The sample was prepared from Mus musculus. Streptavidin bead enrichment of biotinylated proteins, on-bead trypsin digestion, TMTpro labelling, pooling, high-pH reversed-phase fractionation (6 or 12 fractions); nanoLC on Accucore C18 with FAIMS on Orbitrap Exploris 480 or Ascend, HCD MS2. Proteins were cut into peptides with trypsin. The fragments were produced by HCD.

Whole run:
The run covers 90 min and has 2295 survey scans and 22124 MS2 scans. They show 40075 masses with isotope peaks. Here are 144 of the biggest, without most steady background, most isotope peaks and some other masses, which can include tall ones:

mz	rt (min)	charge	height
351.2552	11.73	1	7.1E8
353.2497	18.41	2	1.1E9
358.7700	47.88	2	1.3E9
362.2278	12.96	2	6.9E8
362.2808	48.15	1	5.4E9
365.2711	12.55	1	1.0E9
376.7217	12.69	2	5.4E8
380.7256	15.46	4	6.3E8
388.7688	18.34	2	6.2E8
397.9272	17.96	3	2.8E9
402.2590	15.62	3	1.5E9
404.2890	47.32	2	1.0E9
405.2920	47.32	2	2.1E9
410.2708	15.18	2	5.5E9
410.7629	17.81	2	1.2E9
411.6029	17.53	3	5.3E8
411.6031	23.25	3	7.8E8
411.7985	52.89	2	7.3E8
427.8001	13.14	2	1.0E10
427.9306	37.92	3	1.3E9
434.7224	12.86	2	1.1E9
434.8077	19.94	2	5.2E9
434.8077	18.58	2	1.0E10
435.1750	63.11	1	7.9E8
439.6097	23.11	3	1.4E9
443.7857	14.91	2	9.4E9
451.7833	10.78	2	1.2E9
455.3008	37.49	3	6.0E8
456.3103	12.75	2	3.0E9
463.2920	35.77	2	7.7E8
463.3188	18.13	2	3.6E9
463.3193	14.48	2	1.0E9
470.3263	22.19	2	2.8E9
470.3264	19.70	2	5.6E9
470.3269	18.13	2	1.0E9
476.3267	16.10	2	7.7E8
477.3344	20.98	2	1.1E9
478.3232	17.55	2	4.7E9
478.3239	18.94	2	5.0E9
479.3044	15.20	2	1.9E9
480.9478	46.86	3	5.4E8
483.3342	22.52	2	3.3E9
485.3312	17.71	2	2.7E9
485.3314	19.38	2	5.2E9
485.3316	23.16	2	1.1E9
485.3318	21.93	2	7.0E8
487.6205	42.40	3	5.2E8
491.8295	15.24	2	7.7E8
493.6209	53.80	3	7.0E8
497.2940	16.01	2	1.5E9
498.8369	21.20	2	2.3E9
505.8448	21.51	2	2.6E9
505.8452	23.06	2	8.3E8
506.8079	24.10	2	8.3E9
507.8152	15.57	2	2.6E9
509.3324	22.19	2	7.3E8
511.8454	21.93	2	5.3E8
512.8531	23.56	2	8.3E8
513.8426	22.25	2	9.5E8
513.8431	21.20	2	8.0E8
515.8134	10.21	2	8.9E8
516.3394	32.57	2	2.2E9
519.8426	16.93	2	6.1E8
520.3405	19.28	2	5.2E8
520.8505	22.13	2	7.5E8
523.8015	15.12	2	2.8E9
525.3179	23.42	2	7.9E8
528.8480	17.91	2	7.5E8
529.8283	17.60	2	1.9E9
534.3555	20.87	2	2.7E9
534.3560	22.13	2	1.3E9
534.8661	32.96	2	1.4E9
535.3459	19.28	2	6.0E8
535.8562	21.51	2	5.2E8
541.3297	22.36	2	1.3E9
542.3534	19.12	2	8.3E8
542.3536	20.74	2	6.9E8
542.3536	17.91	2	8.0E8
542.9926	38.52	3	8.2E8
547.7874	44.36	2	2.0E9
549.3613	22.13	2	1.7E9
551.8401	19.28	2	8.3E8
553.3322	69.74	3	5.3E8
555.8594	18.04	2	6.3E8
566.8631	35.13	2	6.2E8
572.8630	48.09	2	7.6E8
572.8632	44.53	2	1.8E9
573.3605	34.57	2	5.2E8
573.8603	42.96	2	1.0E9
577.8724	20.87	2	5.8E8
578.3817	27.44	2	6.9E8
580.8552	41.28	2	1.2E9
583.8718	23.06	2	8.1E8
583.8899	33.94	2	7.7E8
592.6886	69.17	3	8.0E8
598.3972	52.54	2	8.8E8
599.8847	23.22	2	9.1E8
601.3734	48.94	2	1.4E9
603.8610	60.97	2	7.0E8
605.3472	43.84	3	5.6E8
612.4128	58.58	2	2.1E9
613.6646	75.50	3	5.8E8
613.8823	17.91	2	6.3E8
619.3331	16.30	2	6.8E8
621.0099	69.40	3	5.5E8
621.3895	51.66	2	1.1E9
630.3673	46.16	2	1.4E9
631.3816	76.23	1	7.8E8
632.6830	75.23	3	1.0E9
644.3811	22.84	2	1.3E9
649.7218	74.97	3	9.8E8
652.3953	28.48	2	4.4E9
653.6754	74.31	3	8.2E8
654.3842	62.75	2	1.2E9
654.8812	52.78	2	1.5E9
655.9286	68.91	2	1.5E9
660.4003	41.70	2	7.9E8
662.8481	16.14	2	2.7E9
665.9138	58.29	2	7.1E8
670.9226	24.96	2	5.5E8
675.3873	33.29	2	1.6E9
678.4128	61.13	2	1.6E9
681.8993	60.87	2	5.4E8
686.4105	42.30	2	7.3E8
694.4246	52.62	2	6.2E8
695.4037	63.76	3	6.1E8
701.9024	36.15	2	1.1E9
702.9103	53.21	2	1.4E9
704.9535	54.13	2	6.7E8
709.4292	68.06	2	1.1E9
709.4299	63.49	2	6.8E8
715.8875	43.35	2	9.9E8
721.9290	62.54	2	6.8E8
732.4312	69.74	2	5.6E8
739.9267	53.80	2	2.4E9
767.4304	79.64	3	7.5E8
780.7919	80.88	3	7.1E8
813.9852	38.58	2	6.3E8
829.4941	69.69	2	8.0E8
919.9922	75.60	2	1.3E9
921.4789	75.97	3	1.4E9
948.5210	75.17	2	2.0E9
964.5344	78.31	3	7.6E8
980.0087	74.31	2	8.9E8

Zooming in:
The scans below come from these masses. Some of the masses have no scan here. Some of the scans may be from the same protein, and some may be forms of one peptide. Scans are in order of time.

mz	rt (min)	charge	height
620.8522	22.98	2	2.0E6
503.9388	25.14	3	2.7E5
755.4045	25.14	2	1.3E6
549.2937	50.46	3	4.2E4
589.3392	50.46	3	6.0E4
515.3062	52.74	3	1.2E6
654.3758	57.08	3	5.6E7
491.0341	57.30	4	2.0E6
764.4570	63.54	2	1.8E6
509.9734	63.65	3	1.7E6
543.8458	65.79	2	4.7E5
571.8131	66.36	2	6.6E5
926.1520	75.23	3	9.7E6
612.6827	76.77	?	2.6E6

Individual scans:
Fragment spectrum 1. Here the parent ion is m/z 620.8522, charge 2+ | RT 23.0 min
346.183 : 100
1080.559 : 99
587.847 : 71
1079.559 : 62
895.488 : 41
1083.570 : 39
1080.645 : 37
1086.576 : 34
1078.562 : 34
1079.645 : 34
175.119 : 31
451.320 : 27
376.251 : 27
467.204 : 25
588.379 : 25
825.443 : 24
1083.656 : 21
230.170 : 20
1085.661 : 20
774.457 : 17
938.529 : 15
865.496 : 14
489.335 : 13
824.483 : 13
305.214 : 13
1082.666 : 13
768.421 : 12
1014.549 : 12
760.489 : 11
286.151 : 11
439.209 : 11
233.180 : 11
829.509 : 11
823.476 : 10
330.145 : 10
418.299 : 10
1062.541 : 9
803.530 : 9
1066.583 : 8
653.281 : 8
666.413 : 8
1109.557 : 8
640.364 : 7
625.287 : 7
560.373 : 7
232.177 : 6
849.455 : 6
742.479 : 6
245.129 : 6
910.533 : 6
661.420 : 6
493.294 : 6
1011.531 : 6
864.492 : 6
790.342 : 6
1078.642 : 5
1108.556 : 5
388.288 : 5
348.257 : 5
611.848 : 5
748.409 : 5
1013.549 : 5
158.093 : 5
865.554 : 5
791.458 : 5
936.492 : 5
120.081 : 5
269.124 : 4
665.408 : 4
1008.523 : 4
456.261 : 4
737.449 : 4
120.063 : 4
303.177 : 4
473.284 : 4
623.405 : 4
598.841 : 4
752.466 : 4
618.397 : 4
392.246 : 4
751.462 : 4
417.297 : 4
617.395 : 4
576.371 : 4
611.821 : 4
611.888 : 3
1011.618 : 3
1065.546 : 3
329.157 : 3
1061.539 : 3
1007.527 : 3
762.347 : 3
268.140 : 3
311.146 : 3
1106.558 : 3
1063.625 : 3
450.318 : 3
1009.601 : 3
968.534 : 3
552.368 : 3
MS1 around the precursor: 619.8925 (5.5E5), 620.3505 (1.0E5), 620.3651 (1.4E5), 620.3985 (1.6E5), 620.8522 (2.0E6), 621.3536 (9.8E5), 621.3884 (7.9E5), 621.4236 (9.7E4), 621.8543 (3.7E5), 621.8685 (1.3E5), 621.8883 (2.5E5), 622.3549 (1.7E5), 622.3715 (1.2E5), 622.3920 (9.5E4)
Putative peptide: [TMTpro]-STFQGIQR
Conf.: 80%
Runners-up: none close
From: Intermembrane lipid transfer protein VPS13C (Vps13c, Q8BX70), if the peptide is right
Marked peaks: 175.119 (y1) | 825.443 (b5) | 938.529 (b6) | 305.214 (intact tag) | 768.421 (b4) | 286.151 (y2-NH3) | 1066.583 (b7) | 640.364 (b3) | 849.455 (y7) | 910.533 (a6) | 493.294 (b2) | 611.848 (parent-H2O++) | 748.409 (y6) | 158.093 (y1-NH3) | 120.081 (imm(F)) | 456.261 (y4-NH3) | 303.177 (y2) | 473.284 (y4) | 392.246 (b1)

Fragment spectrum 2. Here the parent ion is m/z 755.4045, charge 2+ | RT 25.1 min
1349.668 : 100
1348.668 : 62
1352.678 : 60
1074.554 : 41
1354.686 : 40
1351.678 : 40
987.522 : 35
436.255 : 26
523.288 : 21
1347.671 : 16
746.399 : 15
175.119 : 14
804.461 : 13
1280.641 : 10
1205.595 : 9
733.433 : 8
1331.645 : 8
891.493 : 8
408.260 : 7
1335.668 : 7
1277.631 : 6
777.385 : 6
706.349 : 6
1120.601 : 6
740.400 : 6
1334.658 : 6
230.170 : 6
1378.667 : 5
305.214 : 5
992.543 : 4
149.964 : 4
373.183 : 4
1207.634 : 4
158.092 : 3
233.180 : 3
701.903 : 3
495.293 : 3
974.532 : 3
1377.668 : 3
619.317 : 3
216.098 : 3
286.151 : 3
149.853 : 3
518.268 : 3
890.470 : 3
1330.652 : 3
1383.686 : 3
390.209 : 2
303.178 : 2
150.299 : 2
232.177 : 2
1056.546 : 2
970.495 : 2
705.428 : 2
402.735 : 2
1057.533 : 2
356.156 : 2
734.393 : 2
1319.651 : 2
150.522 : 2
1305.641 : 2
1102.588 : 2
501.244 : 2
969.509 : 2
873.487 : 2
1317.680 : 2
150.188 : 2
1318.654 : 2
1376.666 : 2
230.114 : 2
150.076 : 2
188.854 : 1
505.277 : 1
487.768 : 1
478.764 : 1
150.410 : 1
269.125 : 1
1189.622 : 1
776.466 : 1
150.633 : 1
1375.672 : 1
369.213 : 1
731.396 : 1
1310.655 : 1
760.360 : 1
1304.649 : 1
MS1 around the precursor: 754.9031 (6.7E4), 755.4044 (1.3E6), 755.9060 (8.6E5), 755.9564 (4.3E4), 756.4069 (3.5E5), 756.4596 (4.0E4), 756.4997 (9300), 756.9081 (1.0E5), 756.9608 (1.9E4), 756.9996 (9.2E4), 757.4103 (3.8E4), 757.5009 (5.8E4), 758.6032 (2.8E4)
Putative peptide: [TMTpro]-MSPLASTQSQR
Conf.: 99%
Runners-up: none close
From: Endonuclease domain-containing 1 protein (Endod1, Q8C522)
Marked peaks: 1074.554 (y10) | 987.522 (y9) | 436.255 (b1) | 523.288 (b2) | 746.399 (parent-H2O++) | 175.119 (y1) | 804.461 (b5) | 891.493 (b6) | 408.260 (a1) | 777.385 (y7) | 706.349 (y6) | 1120.601 (b8) | 305.214 (intact tag) | 992.543 (b7) | 373.183 (y3-NH3) | 1207.634 (b9) | 158.092 (y1-NH3) | 495.293 (a2) | 974.532 (b7-H2O) | 619.317 (y5) | 286.151 (y2-NH3) | 518.268 (y4) | 890.470 (y8) | 390.209 (y3) | 303.178 (y2) | 1056.546 (y10-H2O) | 970.495 (y9-NH3) | 1057.533 (y10-NH3) | 1319.651 (b10-NH3 isotope) | 1102.588 (b8-H2O) | 501.244 (y4-NH3) | 969.509 (y9-H2O) | 873.487 (b6-H2O) | 1317.680 (b10-H2O) | 1318.654 (b10-NH3) | 505.277 (b2-H2O) | 1189.622 (b9-H2O) | 776.466 (a5) | 369.213 (internal-SPLA) | 760.360 (y7-NH3)

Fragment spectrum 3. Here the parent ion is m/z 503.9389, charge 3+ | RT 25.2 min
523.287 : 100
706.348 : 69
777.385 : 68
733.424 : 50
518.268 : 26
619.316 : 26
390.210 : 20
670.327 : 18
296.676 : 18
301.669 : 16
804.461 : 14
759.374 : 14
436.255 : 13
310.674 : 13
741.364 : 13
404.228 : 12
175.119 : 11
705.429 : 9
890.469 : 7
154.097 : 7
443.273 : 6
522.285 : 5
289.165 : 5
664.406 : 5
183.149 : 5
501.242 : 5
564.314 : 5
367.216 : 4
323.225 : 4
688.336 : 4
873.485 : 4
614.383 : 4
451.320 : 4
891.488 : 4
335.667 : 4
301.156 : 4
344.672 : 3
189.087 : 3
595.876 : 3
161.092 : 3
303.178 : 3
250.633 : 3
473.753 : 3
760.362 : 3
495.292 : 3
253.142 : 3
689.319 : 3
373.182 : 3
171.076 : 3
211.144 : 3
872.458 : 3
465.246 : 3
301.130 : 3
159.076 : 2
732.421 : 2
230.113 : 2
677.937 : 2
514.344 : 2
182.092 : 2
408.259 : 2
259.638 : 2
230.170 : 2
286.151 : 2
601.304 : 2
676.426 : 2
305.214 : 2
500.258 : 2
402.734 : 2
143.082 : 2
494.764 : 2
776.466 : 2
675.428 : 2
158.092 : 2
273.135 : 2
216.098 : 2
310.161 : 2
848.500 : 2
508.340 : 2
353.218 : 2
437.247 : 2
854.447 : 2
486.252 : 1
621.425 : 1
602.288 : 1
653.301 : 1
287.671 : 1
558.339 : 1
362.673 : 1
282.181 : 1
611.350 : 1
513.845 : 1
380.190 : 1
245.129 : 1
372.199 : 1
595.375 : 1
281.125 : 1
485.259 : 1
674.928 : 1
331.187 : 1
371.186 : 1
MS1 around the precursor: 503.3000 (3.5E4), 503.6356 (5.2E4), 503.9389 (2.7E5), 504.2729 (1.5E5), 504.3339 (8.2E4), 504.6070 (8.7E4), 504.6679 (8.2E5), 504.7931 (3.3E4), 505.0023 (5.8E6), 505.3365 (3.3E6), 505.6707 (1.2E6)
The same neutral mass as scan 2, at another charge and at about the same time. Recurring here: scan 2's y1, y2, y3, y4, y5, y6, y7 and y8.
Putative peptide: [TMTpro]-MSPLASTQSQR
Conf.: 99%
Runners-up: none close
From: Endonuclease domain-containing 1 protein (Endod1, Q8C522)
Marked peaks: 523.287 (b2) | 706.348 (y6) | 777.385 (y7) | 733.424 (b4) | 518.268 (y4) | 619.316 (y5) | 390.210 (y3) | 804.461 (b5) | 759.374 (y7-H2O) | 436.255 (b1) | 175.119 (y1) | 705.429 (a4) | 890.469 (y8) | 183.149 (internal-PL-CO) | 501.242 (y4-NH3) | 688.336 (y6-H2O) | 873.485 (b6-H2O) | 891.488 (b6) | 301.156 (y5-H2O++) | 344.672 (y6-H2O++) | 189.087 (internal-ST) | 161.092 (internal-ST-CO) | 303.178 (y2) | 250.633 (y4-H2O++) | 760.362 (y7-NH3) | 495.292 (a2) | 689.319 (y6-NH3) | 373.182 (y3-NH3) | 171.076 (internal-ST-H2O) | 211.144 (internal-PL) | 872.458 (y8-H2O) | 159.076 (internal-AS) | 230.113 (internal-TQ) | 408.259 (a1) | 259.638 (y4++) | 286.151 (y2-NH3) | 601.304 (y5-H2O) | 305.214 (intact tag) | 500.258 (y4-H2O) | 776.466 (a5) | 158.092 (y1-NH3) | 216.098 (internal-QS) | 310.161 (y5++) | 602.288 (y5-NH3) | 282.181 (internal-PLA) | 380.190 (y7-H2O++) | 372.199 (y3-H2O) | 485.259 (y9-H2O++)

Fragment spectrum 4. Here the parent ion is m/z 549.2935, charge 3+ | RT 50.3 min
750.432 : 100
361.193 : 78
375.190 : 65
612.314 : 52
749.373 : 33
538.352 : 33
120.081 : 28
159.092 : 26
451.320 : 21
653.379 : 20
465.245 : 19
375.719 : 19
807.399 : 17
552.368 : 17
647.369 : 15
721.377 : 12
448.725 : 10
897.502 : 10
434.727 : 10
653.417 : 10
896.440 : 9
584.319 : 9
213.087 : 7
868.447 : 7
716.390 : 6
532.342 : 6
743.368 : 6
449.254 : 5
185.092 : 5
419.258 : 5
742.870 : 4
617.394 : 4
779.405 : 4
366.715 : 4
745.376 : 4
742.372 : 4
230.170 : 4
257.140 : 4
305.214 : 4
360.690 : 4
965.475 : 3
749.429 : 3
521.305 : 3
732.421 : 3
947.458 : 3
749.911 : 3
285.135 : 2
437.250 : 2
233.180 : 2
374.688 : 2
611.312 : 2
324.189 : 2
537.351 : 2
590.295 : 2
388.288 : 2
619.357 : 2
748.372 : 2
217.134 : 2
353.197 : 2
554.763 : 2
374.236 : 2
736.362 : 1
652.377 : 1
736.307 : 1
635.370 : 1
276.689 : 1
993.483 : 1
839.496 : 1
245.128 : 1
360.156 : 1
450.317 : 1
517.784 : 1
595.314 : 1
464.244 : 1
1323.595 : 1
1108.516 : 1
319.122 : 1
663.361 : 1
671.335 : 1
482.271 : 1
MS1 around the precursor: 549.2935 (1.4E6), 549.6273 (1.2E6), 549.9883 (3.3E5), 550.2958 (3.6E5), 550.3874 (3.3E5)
Putative peptide: [TMTpro]-C[Carbamidomethyl]FHFPDSK[TMTpro]
Conf.: 99%
Runners-up: none close
From: Intermembrane lipid transfer protein VPS13C (Vps13c, Q8BX70)
Marked peaks: 750.432 (y4) | 375.190 (b3++) | 612.314 (b2) | 749.373 (b3) | 538.352 (y2) | 120.081 (imm(F)) | 451.320 (y1) | 653.379 (y3) | 465.245 (b1) | 375.719 (y4++) | 721.377 (a3) | 448.725 (b4++) | 897.502 (y5) | 896.440 (b4) | 584.319 (a2) | 213.087 (internal-PD) | 868.447 (a4) | 449.254 (y5++) | 185.092 (internal-PD-CO) | 366.715 (y4-H2O++) | 257.140 (internal-FH-CO) | 305.214 (intact tag) | 732.421 (y4-H2O) | 285.135 (internal-FH) | 437.250 (a1) | 217.134 (internal-FP-CO) | 554.763 (b6++) | 635.370 (y3-H2O) | 245.128 (internal-FP) | 360.156 (internal-FPD) | 517.784 (y6++) | 1108.516 (b6)

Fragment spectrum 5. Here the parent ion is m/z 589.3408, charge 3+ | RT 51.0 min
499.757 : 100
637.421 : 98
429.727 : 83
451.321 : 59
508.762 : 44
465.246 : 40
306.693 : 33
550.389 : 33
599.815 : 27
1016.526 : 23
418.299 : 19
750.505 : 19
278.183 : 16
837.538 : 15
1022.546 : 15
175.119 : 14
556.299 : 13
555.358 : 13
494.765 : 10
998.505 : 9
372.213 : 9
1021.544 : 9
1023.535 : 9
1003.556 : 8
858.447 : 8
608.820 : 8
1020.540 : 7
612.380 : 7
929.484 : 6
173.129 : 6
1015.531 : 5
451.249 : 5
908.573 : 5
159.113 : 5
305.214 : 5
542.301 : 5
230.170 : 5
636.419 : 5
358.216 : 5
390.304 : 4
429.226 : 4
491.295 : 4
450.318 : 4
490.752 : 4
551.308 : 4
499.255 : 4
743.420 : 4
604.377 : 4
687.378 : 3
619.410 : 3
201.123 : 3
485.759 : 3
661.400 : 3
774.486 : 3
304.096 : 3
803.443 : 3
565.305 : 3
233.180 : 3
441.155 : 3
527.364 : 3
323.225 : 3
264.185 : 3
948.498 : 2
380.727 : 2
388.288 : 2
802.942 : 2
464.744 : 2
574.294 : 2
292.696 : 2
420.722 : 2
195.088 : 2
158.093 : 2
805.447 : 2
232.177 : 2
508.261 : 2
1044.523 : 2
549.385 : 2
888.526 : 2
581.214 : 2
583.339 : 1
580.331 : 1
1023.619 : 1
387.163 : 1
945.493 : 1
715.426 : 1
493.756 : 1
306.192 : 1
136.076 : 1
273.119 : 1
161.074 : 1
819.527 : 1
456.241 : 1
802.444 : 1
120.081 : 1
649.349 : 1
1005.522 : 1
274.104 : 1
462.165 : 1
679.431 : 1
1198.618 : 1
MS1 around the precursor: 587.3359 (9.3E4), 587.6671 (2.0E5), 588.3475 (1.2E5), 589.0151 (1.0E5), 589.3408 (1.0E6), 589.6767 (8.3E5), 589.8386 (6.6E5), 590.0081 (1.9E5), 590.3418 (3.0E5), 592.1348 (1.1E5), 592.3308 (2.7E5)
Putative peptide: [TMTpro]-IHGMDASISVK[TMTpro]
Conf.: 99%
Runners-up: none close
From: Intermembrane lipid transfer protein VPS13C (Vps13c, Q8BX70)
Marked peaks: 499.757 (b7-H2O++) | 637.421 (y3) | 429.727 (b5++) | 451.321 (y1) | 508.762 (b7++) | 465.246 (b6++) | 306.693 (b3++) | 550.389 (y2) | 599.815 (b9-H2O++) | 1016.526 (b7) | 418.299 (b1) | 750.505 (y4) | 278.183 (b2++) | 837.538 (y5) | 556.299 (b8-H2O++) | 555.358 (b2) | 998.505 (b7-H2O) | 372.213 (b4++) | 858.447 (b5) | 608.820 (b9++) | 612.380 (b3) | 929.484 (b6) | 173.129 (internal-SI-CO) | 908.573 (y6) | 305.214 (intact tag) | 390.304 (a1) | 743.420 (b4) | 619.410 (y3-H2O) | 201.123 (internal-SI) | 304.096 (internal-GMD) | 565.305 (b8++) | 441.155 (internal-HGMD) | 527.364 (a2) | 420.722 (b5-H2O++) | 195.088 (internal-HG) | 583.339 (parent-H2O+++) | 715.426 (a4) | 819.527 (y5-H2O) | 456.241 (b6-H2O++) | 649.349 (b10-H2O++) | 274.104 (internal-DAS) | 1198.618 (b9-H2O)

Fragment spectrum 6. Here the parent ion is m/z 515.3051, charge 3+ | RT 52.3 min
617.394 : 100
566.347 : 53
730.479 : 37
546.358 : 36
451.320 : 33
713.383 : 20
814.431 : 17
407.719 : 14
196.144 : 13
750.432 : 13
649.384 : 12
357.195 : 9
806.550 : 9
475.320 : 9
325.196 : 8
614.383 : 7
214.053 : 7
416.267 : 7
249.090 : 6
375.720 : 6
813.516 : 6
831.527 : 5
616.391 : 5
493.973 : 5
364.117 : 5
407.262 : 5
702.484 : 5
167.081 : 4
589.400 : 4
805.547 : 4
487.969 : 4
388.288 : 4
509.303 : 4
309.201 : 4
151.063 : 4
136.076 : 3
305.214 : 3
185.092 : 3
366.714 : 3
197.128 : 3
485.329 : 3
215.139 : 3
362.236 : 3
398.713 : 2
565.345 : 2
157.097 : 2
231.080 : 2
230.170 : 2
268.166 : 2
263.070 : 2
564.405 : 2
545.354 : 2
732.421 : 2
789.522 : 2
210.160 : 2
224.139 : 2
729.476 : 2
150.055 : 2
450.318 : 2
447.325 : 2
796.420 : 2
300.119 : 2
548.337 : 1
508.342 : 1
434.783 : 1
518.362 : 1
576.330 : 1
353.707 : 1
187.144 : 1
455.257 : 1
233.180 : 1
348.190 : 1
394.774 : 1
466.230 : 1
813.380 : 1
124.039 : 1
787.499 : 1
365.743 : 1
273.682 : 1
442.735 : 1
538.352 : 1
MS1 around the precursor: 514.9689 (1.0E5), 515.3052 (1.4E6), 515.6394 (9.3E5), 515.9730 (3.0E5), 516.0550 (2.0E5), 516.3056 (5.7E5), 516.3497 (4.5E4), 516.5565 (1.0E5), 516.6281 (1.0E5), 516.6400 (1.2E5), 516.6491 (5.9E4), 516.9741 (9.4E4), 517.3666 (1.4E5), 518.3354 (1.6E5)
Putative peptide: [TMTpro]-GLAAITM[Oxidation]DK[TMTpro]
Conf.: 99%
Runners-up: none close
From: Intermembrane lipid transfer protein VPS13C (Vps13c, Q8BX70)
Marked peaks: 617.394 (b4) | 566.347 (y2) | 730.479 (b5) | 546.358 (b3) | 451.320 (y1) | 713.383 (y3) | 814.431 (y4) | 407.719 (y4++) | 750.432 (y4-CH4SO) | 649.384 (y3-CH4SO) | 357.195 (y3++) | 475.320 (b2) | 325.196 (y3-CH4SO++) | 249.090 (internal-TM[Oxidation]) | 375.720 (y4-CH4SO++) | 813.516 (b6-H2O) | 831.527 (b6) | 493.973 (parent-CH4SO+++) | 364.117 (internal-TM[Oxidation]D) | 702.484 (a5) | 589.400 (a4) | 509.303 (parent-H2O+++) | 305.214 (intact tag) | 197.128 (internal-IT-H2O) | 215.139 (internal-IT) | 362.236 (b1) | 398.713 (y4-H2O++) | 231.080 (internal-TM[Oxidation]-H2O) | 263.070 (internal-M[Oxidation]D) | 447.325 (a2) | 796.420 (y4-H2O) | 548.337 (y2-H2O) | 518.362 (a3) | 187.144 (internal-IT-CO) | 455.257 (y5-H2O++) | 348.190 (y3-H2O++)

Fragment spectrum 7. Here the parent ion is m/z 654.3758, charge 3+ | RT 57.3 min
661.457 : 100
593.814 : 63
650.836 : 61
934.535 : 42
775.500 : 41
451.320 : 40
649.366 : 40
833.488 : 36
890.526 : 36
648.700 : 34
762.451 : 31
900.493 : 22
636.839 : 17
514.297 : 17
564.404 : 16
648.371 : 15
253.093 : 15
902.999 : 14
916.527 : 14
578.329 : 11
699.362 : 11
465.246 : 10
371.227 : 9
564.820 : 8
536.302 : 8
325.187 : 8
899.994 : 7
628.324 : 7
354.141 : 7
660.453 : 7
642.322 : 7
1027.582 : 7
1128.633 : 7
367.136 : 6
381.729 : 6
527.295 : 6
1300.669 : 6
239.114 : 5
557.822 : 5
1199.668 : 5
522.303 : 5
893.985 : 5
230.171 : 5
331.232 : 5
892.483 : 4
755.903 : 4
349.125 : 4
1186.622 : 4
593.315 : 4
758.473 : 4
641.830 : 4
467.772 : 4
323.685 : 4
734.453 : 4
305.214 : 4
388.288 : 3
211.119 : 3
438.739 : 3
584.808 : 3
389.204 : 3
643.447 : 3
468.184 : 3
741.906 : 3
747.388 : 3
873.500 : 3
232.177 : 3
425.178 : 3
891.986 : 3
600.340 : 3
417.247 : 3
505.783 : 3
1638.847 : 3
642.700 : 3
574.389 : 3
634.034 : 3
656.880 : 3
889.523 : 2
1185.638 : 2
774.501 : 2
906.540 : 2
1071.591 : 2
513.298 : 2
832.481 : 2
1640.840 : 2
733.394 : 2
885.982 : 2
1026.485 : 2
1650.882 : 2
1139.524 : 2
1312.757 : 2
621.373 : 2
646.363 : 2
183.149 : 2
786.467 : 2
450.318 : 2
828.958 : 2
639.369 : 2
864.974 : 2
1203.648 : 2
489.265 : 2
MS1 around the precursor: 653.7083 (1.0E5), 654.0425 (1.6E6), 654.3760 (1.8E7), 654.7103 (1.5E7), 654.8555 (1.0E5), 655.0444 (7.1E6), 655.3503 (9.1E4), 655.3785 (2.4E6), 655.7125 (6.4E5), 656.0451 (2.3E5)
Putative peptide: [TMTpro]-C[Carbamidomethyl]LALATHDNPLK[TMTpro]
Conf.: 99%
Runners-up: none close
From: Sarcoplasmic/endoplasmic reticulum calcium ATPase 2 (Atp2a2, O55143)
Marked peaks: 661.457 (y3) | 593.814 (b8++) | 650.836 (b9++) | 934.535 (b6) | 775.500 (y4) | 451.320 (y1) | 649.366 (b3) | 833.488 (b5) | 890.526 (y5) | 648.700 (parent-NH3+++) | 762.451 (b4) | 514.297 (y6++) | 564.404 (y2) | 648.371 (parent-H2O+++) | 253.093 (internal-HD) | 916.527 (b6-H2O) | 578.329 (b2) | 699.362 (b10++) | 465.246 (b1) | 564.820 (y7++) | 536.302 (b7++) | 325.187 (internal-NPL) | 354.141 (internal-THD) | 642.322 (b9-NH3++) | 1027.582 (y6) | 1128.633 (y7) | 367.136 (internal-HDN) | 527.295 (b7-H2O++) | 1300.669 (b9) | 239.114 (internal-TH) | 1199.668 (y8) | 331.232 (y3++) | 755.903 (b11++) | 1186.622 (b8) | 758.473 (y4-NH3) | 641.830 (b9-H2O++) | 734.453 (a4) | 305.214 (intact tag) | 211.119 (internal-TH-CO) | 584.808 (b8-H2O++) | 643.447 (y3-H2O) | 468.184 (internal-THDN) | 747.388 (b11-NH3++) | 873.500 (y5-NH3) | 425.178 (internal-ATHD) | 600.340 (y8++) | 505.783 (y6-NH3++) | 656.880 (y9++) | 906.540 (a6) | 1071.591 (b7) | 1312.757 (y9) | 621.373 (a3)

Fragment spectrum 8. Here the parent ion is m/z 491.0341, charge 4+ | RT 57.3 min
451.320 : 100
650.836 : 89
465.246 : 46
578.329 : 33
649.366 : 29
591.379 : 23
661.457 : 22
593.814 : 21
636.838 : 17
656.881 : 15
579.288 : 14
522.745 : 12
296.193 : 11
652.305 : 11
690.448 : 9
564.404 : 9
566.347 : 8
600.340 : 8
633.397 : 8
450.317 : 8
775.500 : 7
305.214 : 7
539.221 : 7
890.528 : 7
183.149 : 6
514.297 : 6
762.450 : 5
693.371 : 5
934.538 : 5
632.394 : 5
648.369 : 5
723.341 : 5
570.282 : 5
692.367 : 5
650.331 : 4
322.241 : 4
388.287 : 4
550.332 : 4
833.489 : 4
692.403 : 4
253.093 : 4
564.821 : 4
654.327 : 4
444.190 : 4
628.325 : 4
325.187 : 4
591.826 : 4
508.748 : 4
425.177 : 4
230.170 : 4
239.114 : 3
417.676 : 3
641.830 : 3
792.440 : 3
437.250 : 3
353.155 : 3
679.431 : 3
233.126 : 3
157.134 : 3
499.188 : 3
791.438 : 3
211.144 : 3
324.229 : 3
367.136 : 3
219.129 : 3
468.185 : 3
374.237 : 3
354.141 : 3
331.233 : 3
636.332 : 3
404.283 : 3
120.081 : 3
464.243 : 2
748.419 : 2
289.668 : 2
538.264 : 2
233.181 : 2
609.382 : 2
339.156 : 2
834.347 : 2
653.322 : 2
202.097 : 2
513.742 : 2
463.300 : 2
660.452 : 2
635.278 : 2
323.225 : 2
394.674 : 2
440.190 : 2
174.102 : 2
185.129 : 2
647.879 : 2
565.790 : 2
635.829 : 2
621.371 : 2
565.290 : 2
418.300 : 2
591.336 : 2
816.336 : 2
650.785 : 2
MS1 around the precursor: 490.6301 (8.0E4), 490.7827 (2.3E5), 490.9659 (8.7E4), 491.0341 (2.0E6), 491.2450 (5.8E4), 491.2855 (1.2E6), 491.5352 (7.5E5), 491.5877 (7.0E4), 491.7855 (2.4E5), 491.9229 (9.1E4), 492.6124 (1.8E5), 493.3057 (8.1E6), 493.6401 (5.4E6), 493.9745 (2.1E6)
Same neutral mass as scan 7, in a different charge state and at about the same time. The peaks in common include that scan's y3, y3++, y4, y5, y6++, y7++, y8++ and y9++.
Putative peptide: [TMTpro]-C[Carbamidomethyl]LALATHDNPLK[TMTpro]
Conf.: 99%
Runners-up: none close
From: Sarcoplasmic/endoplasmic reticulum calcium ATPase 2 (Atp2a2, O55143)
Marked peaks: 451.320 (y1) | 650.836 (b9++) | 465.246 (b1) | 578.329 (b2) | 649.366 (b3) | 661.457 (y3) | 593.814 (b8++) | 656.881 (y9++) | 564.404 (y2) | 600.340 (y8++) | 775.500 (y4) | 305.214 (intact tag) | 890.528 (y5) | 183.149 (internal-PL-CO) | 514.297 (y6++) | 762.450 (b4) | 934.538 (b6) | 648.369 (y9-NH3++) | 550.332 (a2) | 833.489 (b5) | 692.403 (y10++) | 253.093 (internal-HD) | 564.821 (y7++) | 325.187 (internal-NPL) | 591.826 (y8-NH3++) | 425.177 (internal-ATHD) | 239.114 (internal-TH) | 641.830 (b9-H2O++) | 437.250 (a1) | 157.134 (internal-LA-CO) | 211.144 (internal-PL) | 367.136 (internal-HDN) | 468.185 (internal-THDN) | 354.141 (internal-THD) | 331.233 (y3++) | 185.129 (internal-LA) | 647.879 (y9-H2O++) | 621.371 (a3) | 591.336 (y8-H2O++)

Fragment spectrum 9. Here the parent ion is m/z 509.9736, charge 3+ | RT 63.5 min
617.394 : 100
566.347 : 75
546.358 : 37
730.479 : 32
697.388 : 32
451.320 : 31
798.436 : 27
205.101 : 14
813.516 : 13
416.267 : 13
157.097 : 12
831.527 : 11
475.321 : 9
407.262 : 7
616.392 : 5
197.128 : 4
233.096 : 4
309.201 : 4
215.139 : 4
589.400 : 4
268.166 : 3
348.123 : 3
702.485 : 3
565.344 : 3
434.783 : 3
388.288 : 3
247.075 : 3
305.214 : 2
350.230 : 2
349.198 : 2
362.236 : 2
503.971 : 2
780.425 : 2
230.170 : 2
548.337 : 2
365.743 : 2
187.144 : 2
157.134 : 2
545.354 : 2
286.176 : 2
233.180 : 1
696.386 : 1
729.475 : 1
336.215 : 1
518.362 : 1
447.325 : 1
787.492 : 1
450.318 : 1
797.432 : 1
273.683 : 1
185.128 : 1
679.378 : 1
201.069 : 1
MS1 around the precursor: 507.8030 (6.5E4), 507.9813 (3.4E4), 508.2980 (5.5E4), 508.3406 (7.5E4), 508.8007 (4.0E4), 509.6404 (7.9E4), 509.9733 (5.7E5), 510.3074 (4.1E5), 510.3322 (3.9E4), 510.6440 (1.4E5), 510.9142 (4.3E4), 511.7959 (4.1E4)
Relative to scan 6, the neutral mass is about 15.99 Da lighter. Shared peaks include that scan's b1, b2, b3, b4, b5, b6, y1 and y2. Moved by the same mass, divided by the ion's charge: scan 6's y3 to 697.388, y3++ to 349.198, y4 to 798.436.
Putative peptide: [TMTpro]-GLAAITMDK[TMTpro]
Conf.: 99%
Runners-up: none close
From: Intermembrane lipid transfer protein VPS13C (Vps13c, Q8BX70)
Marked peaks: 617.394 (b4) | 566.347 (y2) | 546.358 (b3) | 730.479 (b5) | 697.388 (y3) | 451.320 (y1) | 798.436 (y4) | 205.101 (internal-TM-CO) | 813.516 (b6-H2O) | 831.527 (b6) | 475.321 (b2) | 197.128 (internal-IT-H2O) | 233.096 (internal-TM) | 215.139 (internal-IT) | 589.400 (a4) | 268.166 (internal-AIT-H2O) | 348.123 (internal-TMD) | 702.485 (a5) | 247.075 (internal-MD) | 305.214 (intact tag) | 349.198 (y3++) | 362.236 (b1) | 503.971 (parent-H2O+++) | 780.425 (y4-H2O) | 548.337 (y2-H2O) | 187.144 (internal-IT-CO) | 157.134 (internal-LA-CO) | 286.176 (internal-AIT) | 518.362 (a3) | 447.325 (a2) | 185.128 (internal-LA) | 679.378 (y3-H2O)

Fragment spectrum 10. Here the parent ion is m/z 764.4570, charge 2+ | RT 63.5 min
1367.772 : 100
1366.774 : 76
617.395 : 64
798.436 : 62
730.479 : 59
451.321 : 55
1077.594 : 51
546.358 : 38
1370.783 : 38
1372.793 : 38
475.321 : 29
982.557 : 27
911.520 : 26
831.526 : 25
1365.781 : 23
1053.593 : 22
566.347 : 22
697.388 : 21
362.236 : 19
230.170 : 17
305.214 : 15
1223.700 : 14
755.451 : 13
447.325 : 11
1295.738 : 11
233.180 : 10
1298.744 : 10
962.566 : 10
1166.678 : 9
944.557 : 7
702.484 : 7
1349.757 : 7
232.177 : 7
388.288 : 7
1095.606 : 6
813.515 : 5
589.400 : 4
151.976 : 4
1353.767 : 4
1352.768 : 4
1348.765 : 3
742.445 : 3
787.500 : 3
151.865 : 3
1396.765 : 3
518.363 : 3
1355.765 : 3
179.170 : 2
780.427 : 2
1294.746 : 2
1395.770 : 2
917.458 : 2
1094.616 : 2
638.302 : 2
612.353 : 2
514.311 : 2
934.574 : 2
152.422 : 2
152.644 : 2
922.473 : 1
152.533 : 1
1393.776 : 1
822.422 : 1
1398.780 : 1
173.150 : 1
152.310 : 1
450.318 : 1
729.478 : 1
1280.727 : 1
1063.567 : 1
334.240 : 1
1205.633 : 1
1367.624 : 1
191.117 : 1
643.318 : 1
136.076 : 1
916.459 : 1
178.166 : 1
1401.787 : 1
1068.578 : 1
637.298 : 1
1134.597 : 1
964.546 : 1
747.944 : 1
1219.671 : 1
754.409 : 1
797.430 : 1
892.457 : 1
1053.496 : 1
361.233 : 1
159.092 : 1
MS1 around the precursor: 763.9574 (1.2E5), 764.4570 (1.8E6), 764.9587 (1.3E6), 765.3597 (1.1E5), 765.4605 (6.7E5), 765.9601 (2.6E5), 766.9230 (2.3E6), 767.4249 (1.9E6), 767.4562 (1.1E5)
Same neutral mass as scan 9, at another charge and at about the same time. Shared peaks include scan 9's b3, b4, b5, b6, y1, y2, y3 and y4.
Putative peptide: [TMTpro]-GLAAITMDK[TMTpro]
Conf.: 99%
Runners-up: none close
From: Intermembrane lipid transfer protein VPS13C (Vps13c, Q8BX70)
Marked peaks: 617.395 (b4) | 798.436 (y4) | 730.479 (b5) | 451.321 (y1) | 1077.594 (b8) | 546.358 (b3) | 475.321 (b2) | 982.557 (y6) | 911.520 (y5) | 831.526 (b6) | 1053.593 (y7) | 566.347 (y2) | 697.388 (y3) | 362.236 (b1) | 305.214 (intact tag) | 755.451 (parent-H2O++) | 447.325 (a2) | 962.566 (b7) | 1166.678 (y8) | 944.557 (b7-H2O) | 702.484 (a5) | 813.515 (b6-H2O) | 589.400 (a4) | 518.363 (a3) | 780.427 (y4-H2O) | 934.574 (a7) | 334.240 (a1) | 964.546 (y6-H2O)

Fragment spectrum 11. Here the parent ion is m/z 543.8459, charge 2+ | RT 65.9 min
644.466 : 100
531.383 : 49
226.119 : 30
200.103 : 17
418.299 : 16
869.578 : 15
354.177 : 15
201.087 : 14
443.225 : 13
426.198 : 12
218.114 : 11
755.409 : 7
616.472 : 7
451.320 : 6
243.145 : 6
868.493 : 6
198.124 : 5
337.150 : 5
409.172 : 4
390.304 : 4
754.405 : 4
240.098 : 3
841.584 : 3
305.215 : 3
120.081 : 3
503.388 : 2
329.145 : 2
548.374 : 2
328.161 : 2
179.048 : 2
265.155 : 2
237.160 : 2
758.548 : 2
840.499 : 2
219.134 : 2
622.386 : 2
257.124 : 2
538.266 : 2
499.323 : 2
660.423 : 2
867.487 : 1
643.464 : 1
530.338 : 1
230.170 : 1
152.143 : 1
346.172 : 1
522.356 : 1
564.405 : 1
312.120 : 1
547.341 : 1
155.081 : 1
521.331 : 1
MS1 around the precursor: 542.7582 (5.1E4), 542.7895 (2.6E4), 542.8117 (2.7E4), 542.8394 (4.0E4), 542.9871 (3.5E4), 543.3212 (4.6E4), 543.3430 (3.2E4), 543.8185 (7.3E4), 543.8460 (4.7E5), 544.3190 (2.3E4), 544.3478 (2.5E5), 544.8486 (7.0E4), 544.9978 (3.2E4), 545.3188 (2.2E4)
Putative peptide: [TMTpro]-LLLPQQA
Conf.: 98%
Runners-up: none close
From: Endonuclease domain-containing 1 protein (Endod1, Q8C522)
Marked peaks: 644.466 (b3) | 531.383 (b2) | 226.119 (internal-PQ) | 200.103 (y2-H2O) | 418.299 (b1) | 869.578 (b5) | 354.177 (internal-PQQ) | 201.087 (y2-NH3) | 443.225 (y4) | 426.198 (y4-NH3) | 218.114 (y2) | 616.472 (a3) | 198.124 (internal-PQ-CO) | 390.304 (a1) | 841.584 (a5) | 305.215 (intact tag) | 503.388 (a2) | 329.145 (y3-NH3) | 328.161 (y3-H2O) | 257.124 (internal-QQ) | 346.172 (y3)

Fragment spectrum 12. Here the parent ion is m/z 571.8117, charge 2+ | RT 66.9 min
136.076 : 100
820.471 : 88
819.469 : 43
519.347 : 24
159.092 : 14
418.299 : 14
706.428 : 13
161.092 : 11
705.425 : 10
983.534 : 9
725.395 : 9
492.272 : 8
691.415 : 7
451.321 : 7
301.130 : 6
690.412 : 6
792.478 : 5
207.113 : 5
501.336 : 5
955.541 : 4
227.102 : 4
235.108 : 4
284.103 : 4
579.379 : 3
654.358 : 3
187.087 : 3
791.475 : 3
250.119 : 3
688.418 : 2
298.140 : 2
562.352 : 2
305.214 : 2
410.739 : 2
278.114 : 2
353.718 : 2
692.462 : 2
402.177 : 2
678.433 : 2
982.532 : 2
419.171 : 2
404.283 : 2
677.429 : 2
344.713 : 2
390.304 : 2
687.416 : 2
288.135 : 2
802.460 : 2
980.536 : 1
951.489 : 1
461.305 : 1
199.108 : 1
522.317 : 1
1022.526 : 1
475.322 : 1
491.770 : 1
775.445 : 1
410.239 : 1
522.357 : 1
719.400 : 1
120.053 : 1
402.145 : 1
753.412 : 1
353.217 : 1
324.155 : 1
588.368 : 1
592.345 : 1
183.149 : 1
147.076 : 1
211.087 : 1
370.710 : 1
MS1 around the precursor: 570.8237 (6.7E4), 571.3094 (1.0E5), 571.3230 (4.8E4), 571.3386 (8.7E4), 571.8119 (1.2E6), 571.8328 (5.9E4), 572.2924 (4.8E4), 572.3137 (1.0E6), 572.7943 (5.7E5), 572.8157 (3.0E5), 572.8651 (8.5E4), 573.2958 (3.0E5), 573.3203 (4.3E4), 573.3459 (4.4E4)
Putative peptide: [TMTpro]-LTWNYAA
Conf.: 95%
Runners-up: none close
From: Intermembrane lipid transfer protein VPS13C (Vps13c, Q8BX70)
Marked peaks: 136.076 (imm(Y)) | 819.469 (b4) | 519.347 (b2) | 159.092 (imm(W)) | 418.299 (b1) | 161.092 (y2) | 705.425 (b3) | 301.130 (internal-WN) | 207.113 (internal-YA-CO) | 501.336 (b2-H2O) | 235.108 (internal-YA) | 791.475 (a4) | 250.119 (internal-NY-CO) | 305.214 (intact tag) | 278.114 (internal-NY) | 402.177 (internal-TWN) | 982.532 (b5) | 677.429 (a3) | 390.304 (a1) | 687.416 (b3-H2O) | 288.135 (internal-TW) | 324.155 (y3)

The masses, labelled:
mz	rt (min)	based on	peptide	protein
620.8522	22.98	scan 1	[TMTpro]-STFQGIQR (uncertain)	Vps13c, if the peptide is right
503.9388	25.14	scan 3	[TMTpro]-MSPLASTQSQR	Endod1
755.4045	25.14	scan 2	[TMTpro]-MSPLASTQSQR	Endod1
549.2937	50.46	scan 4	[TMTpro]-C[Carbamidomethyl]FHFPDSK[TMTpro]	Vps13c
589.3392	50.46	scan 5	[TMTpro]-IHGMDASISVK[TMTpro]	Vps13c
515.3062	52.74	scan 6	[TMTpro]-GLAAITM[Oxidation]DK[TMTpro]	Vps13c
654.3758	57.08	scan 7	[TMTpro]-C[Carbamidomethyl]LALATHDNPLK[TMTpro]	Atp2a2
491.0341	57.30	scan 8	[TMTpro]-C[Carbamidomethyl]LALATHDNPLK[TMTpro]	Atp2a2
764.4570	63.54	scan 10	[TMTpro]-GLAAITMDK[TMTpro]	Vps13c
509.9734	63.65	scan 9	[TMTpro]-GLAAITMDK[TMTpro]	Vps13c
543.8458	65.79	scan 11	[TMTpro]-LLLPQQA	Endod1
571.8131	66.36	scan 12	[TMTpro]-LTWNYAA	Vps13c
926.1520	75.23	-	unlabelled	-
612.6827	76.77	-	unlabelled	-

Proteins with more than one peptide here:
- Scans 2, 3 and 11: 2 peptides of Endonuclease domain-containing 1 protein (Endod1, Q8C522). These scans cover residues 23-29 and 302-312 of its 501 residues.
- Scans 4, 5, 6, 9, 10 and 12: 4 peptides of Intermembrane lipid transfer protein VPS13C (Vps13c, Q8BX70). These scans cover residues 1479-1486, 1621-1631, 3015-3021 and 3483-3491 of its 3748 residues. Scan 1 may belong here too.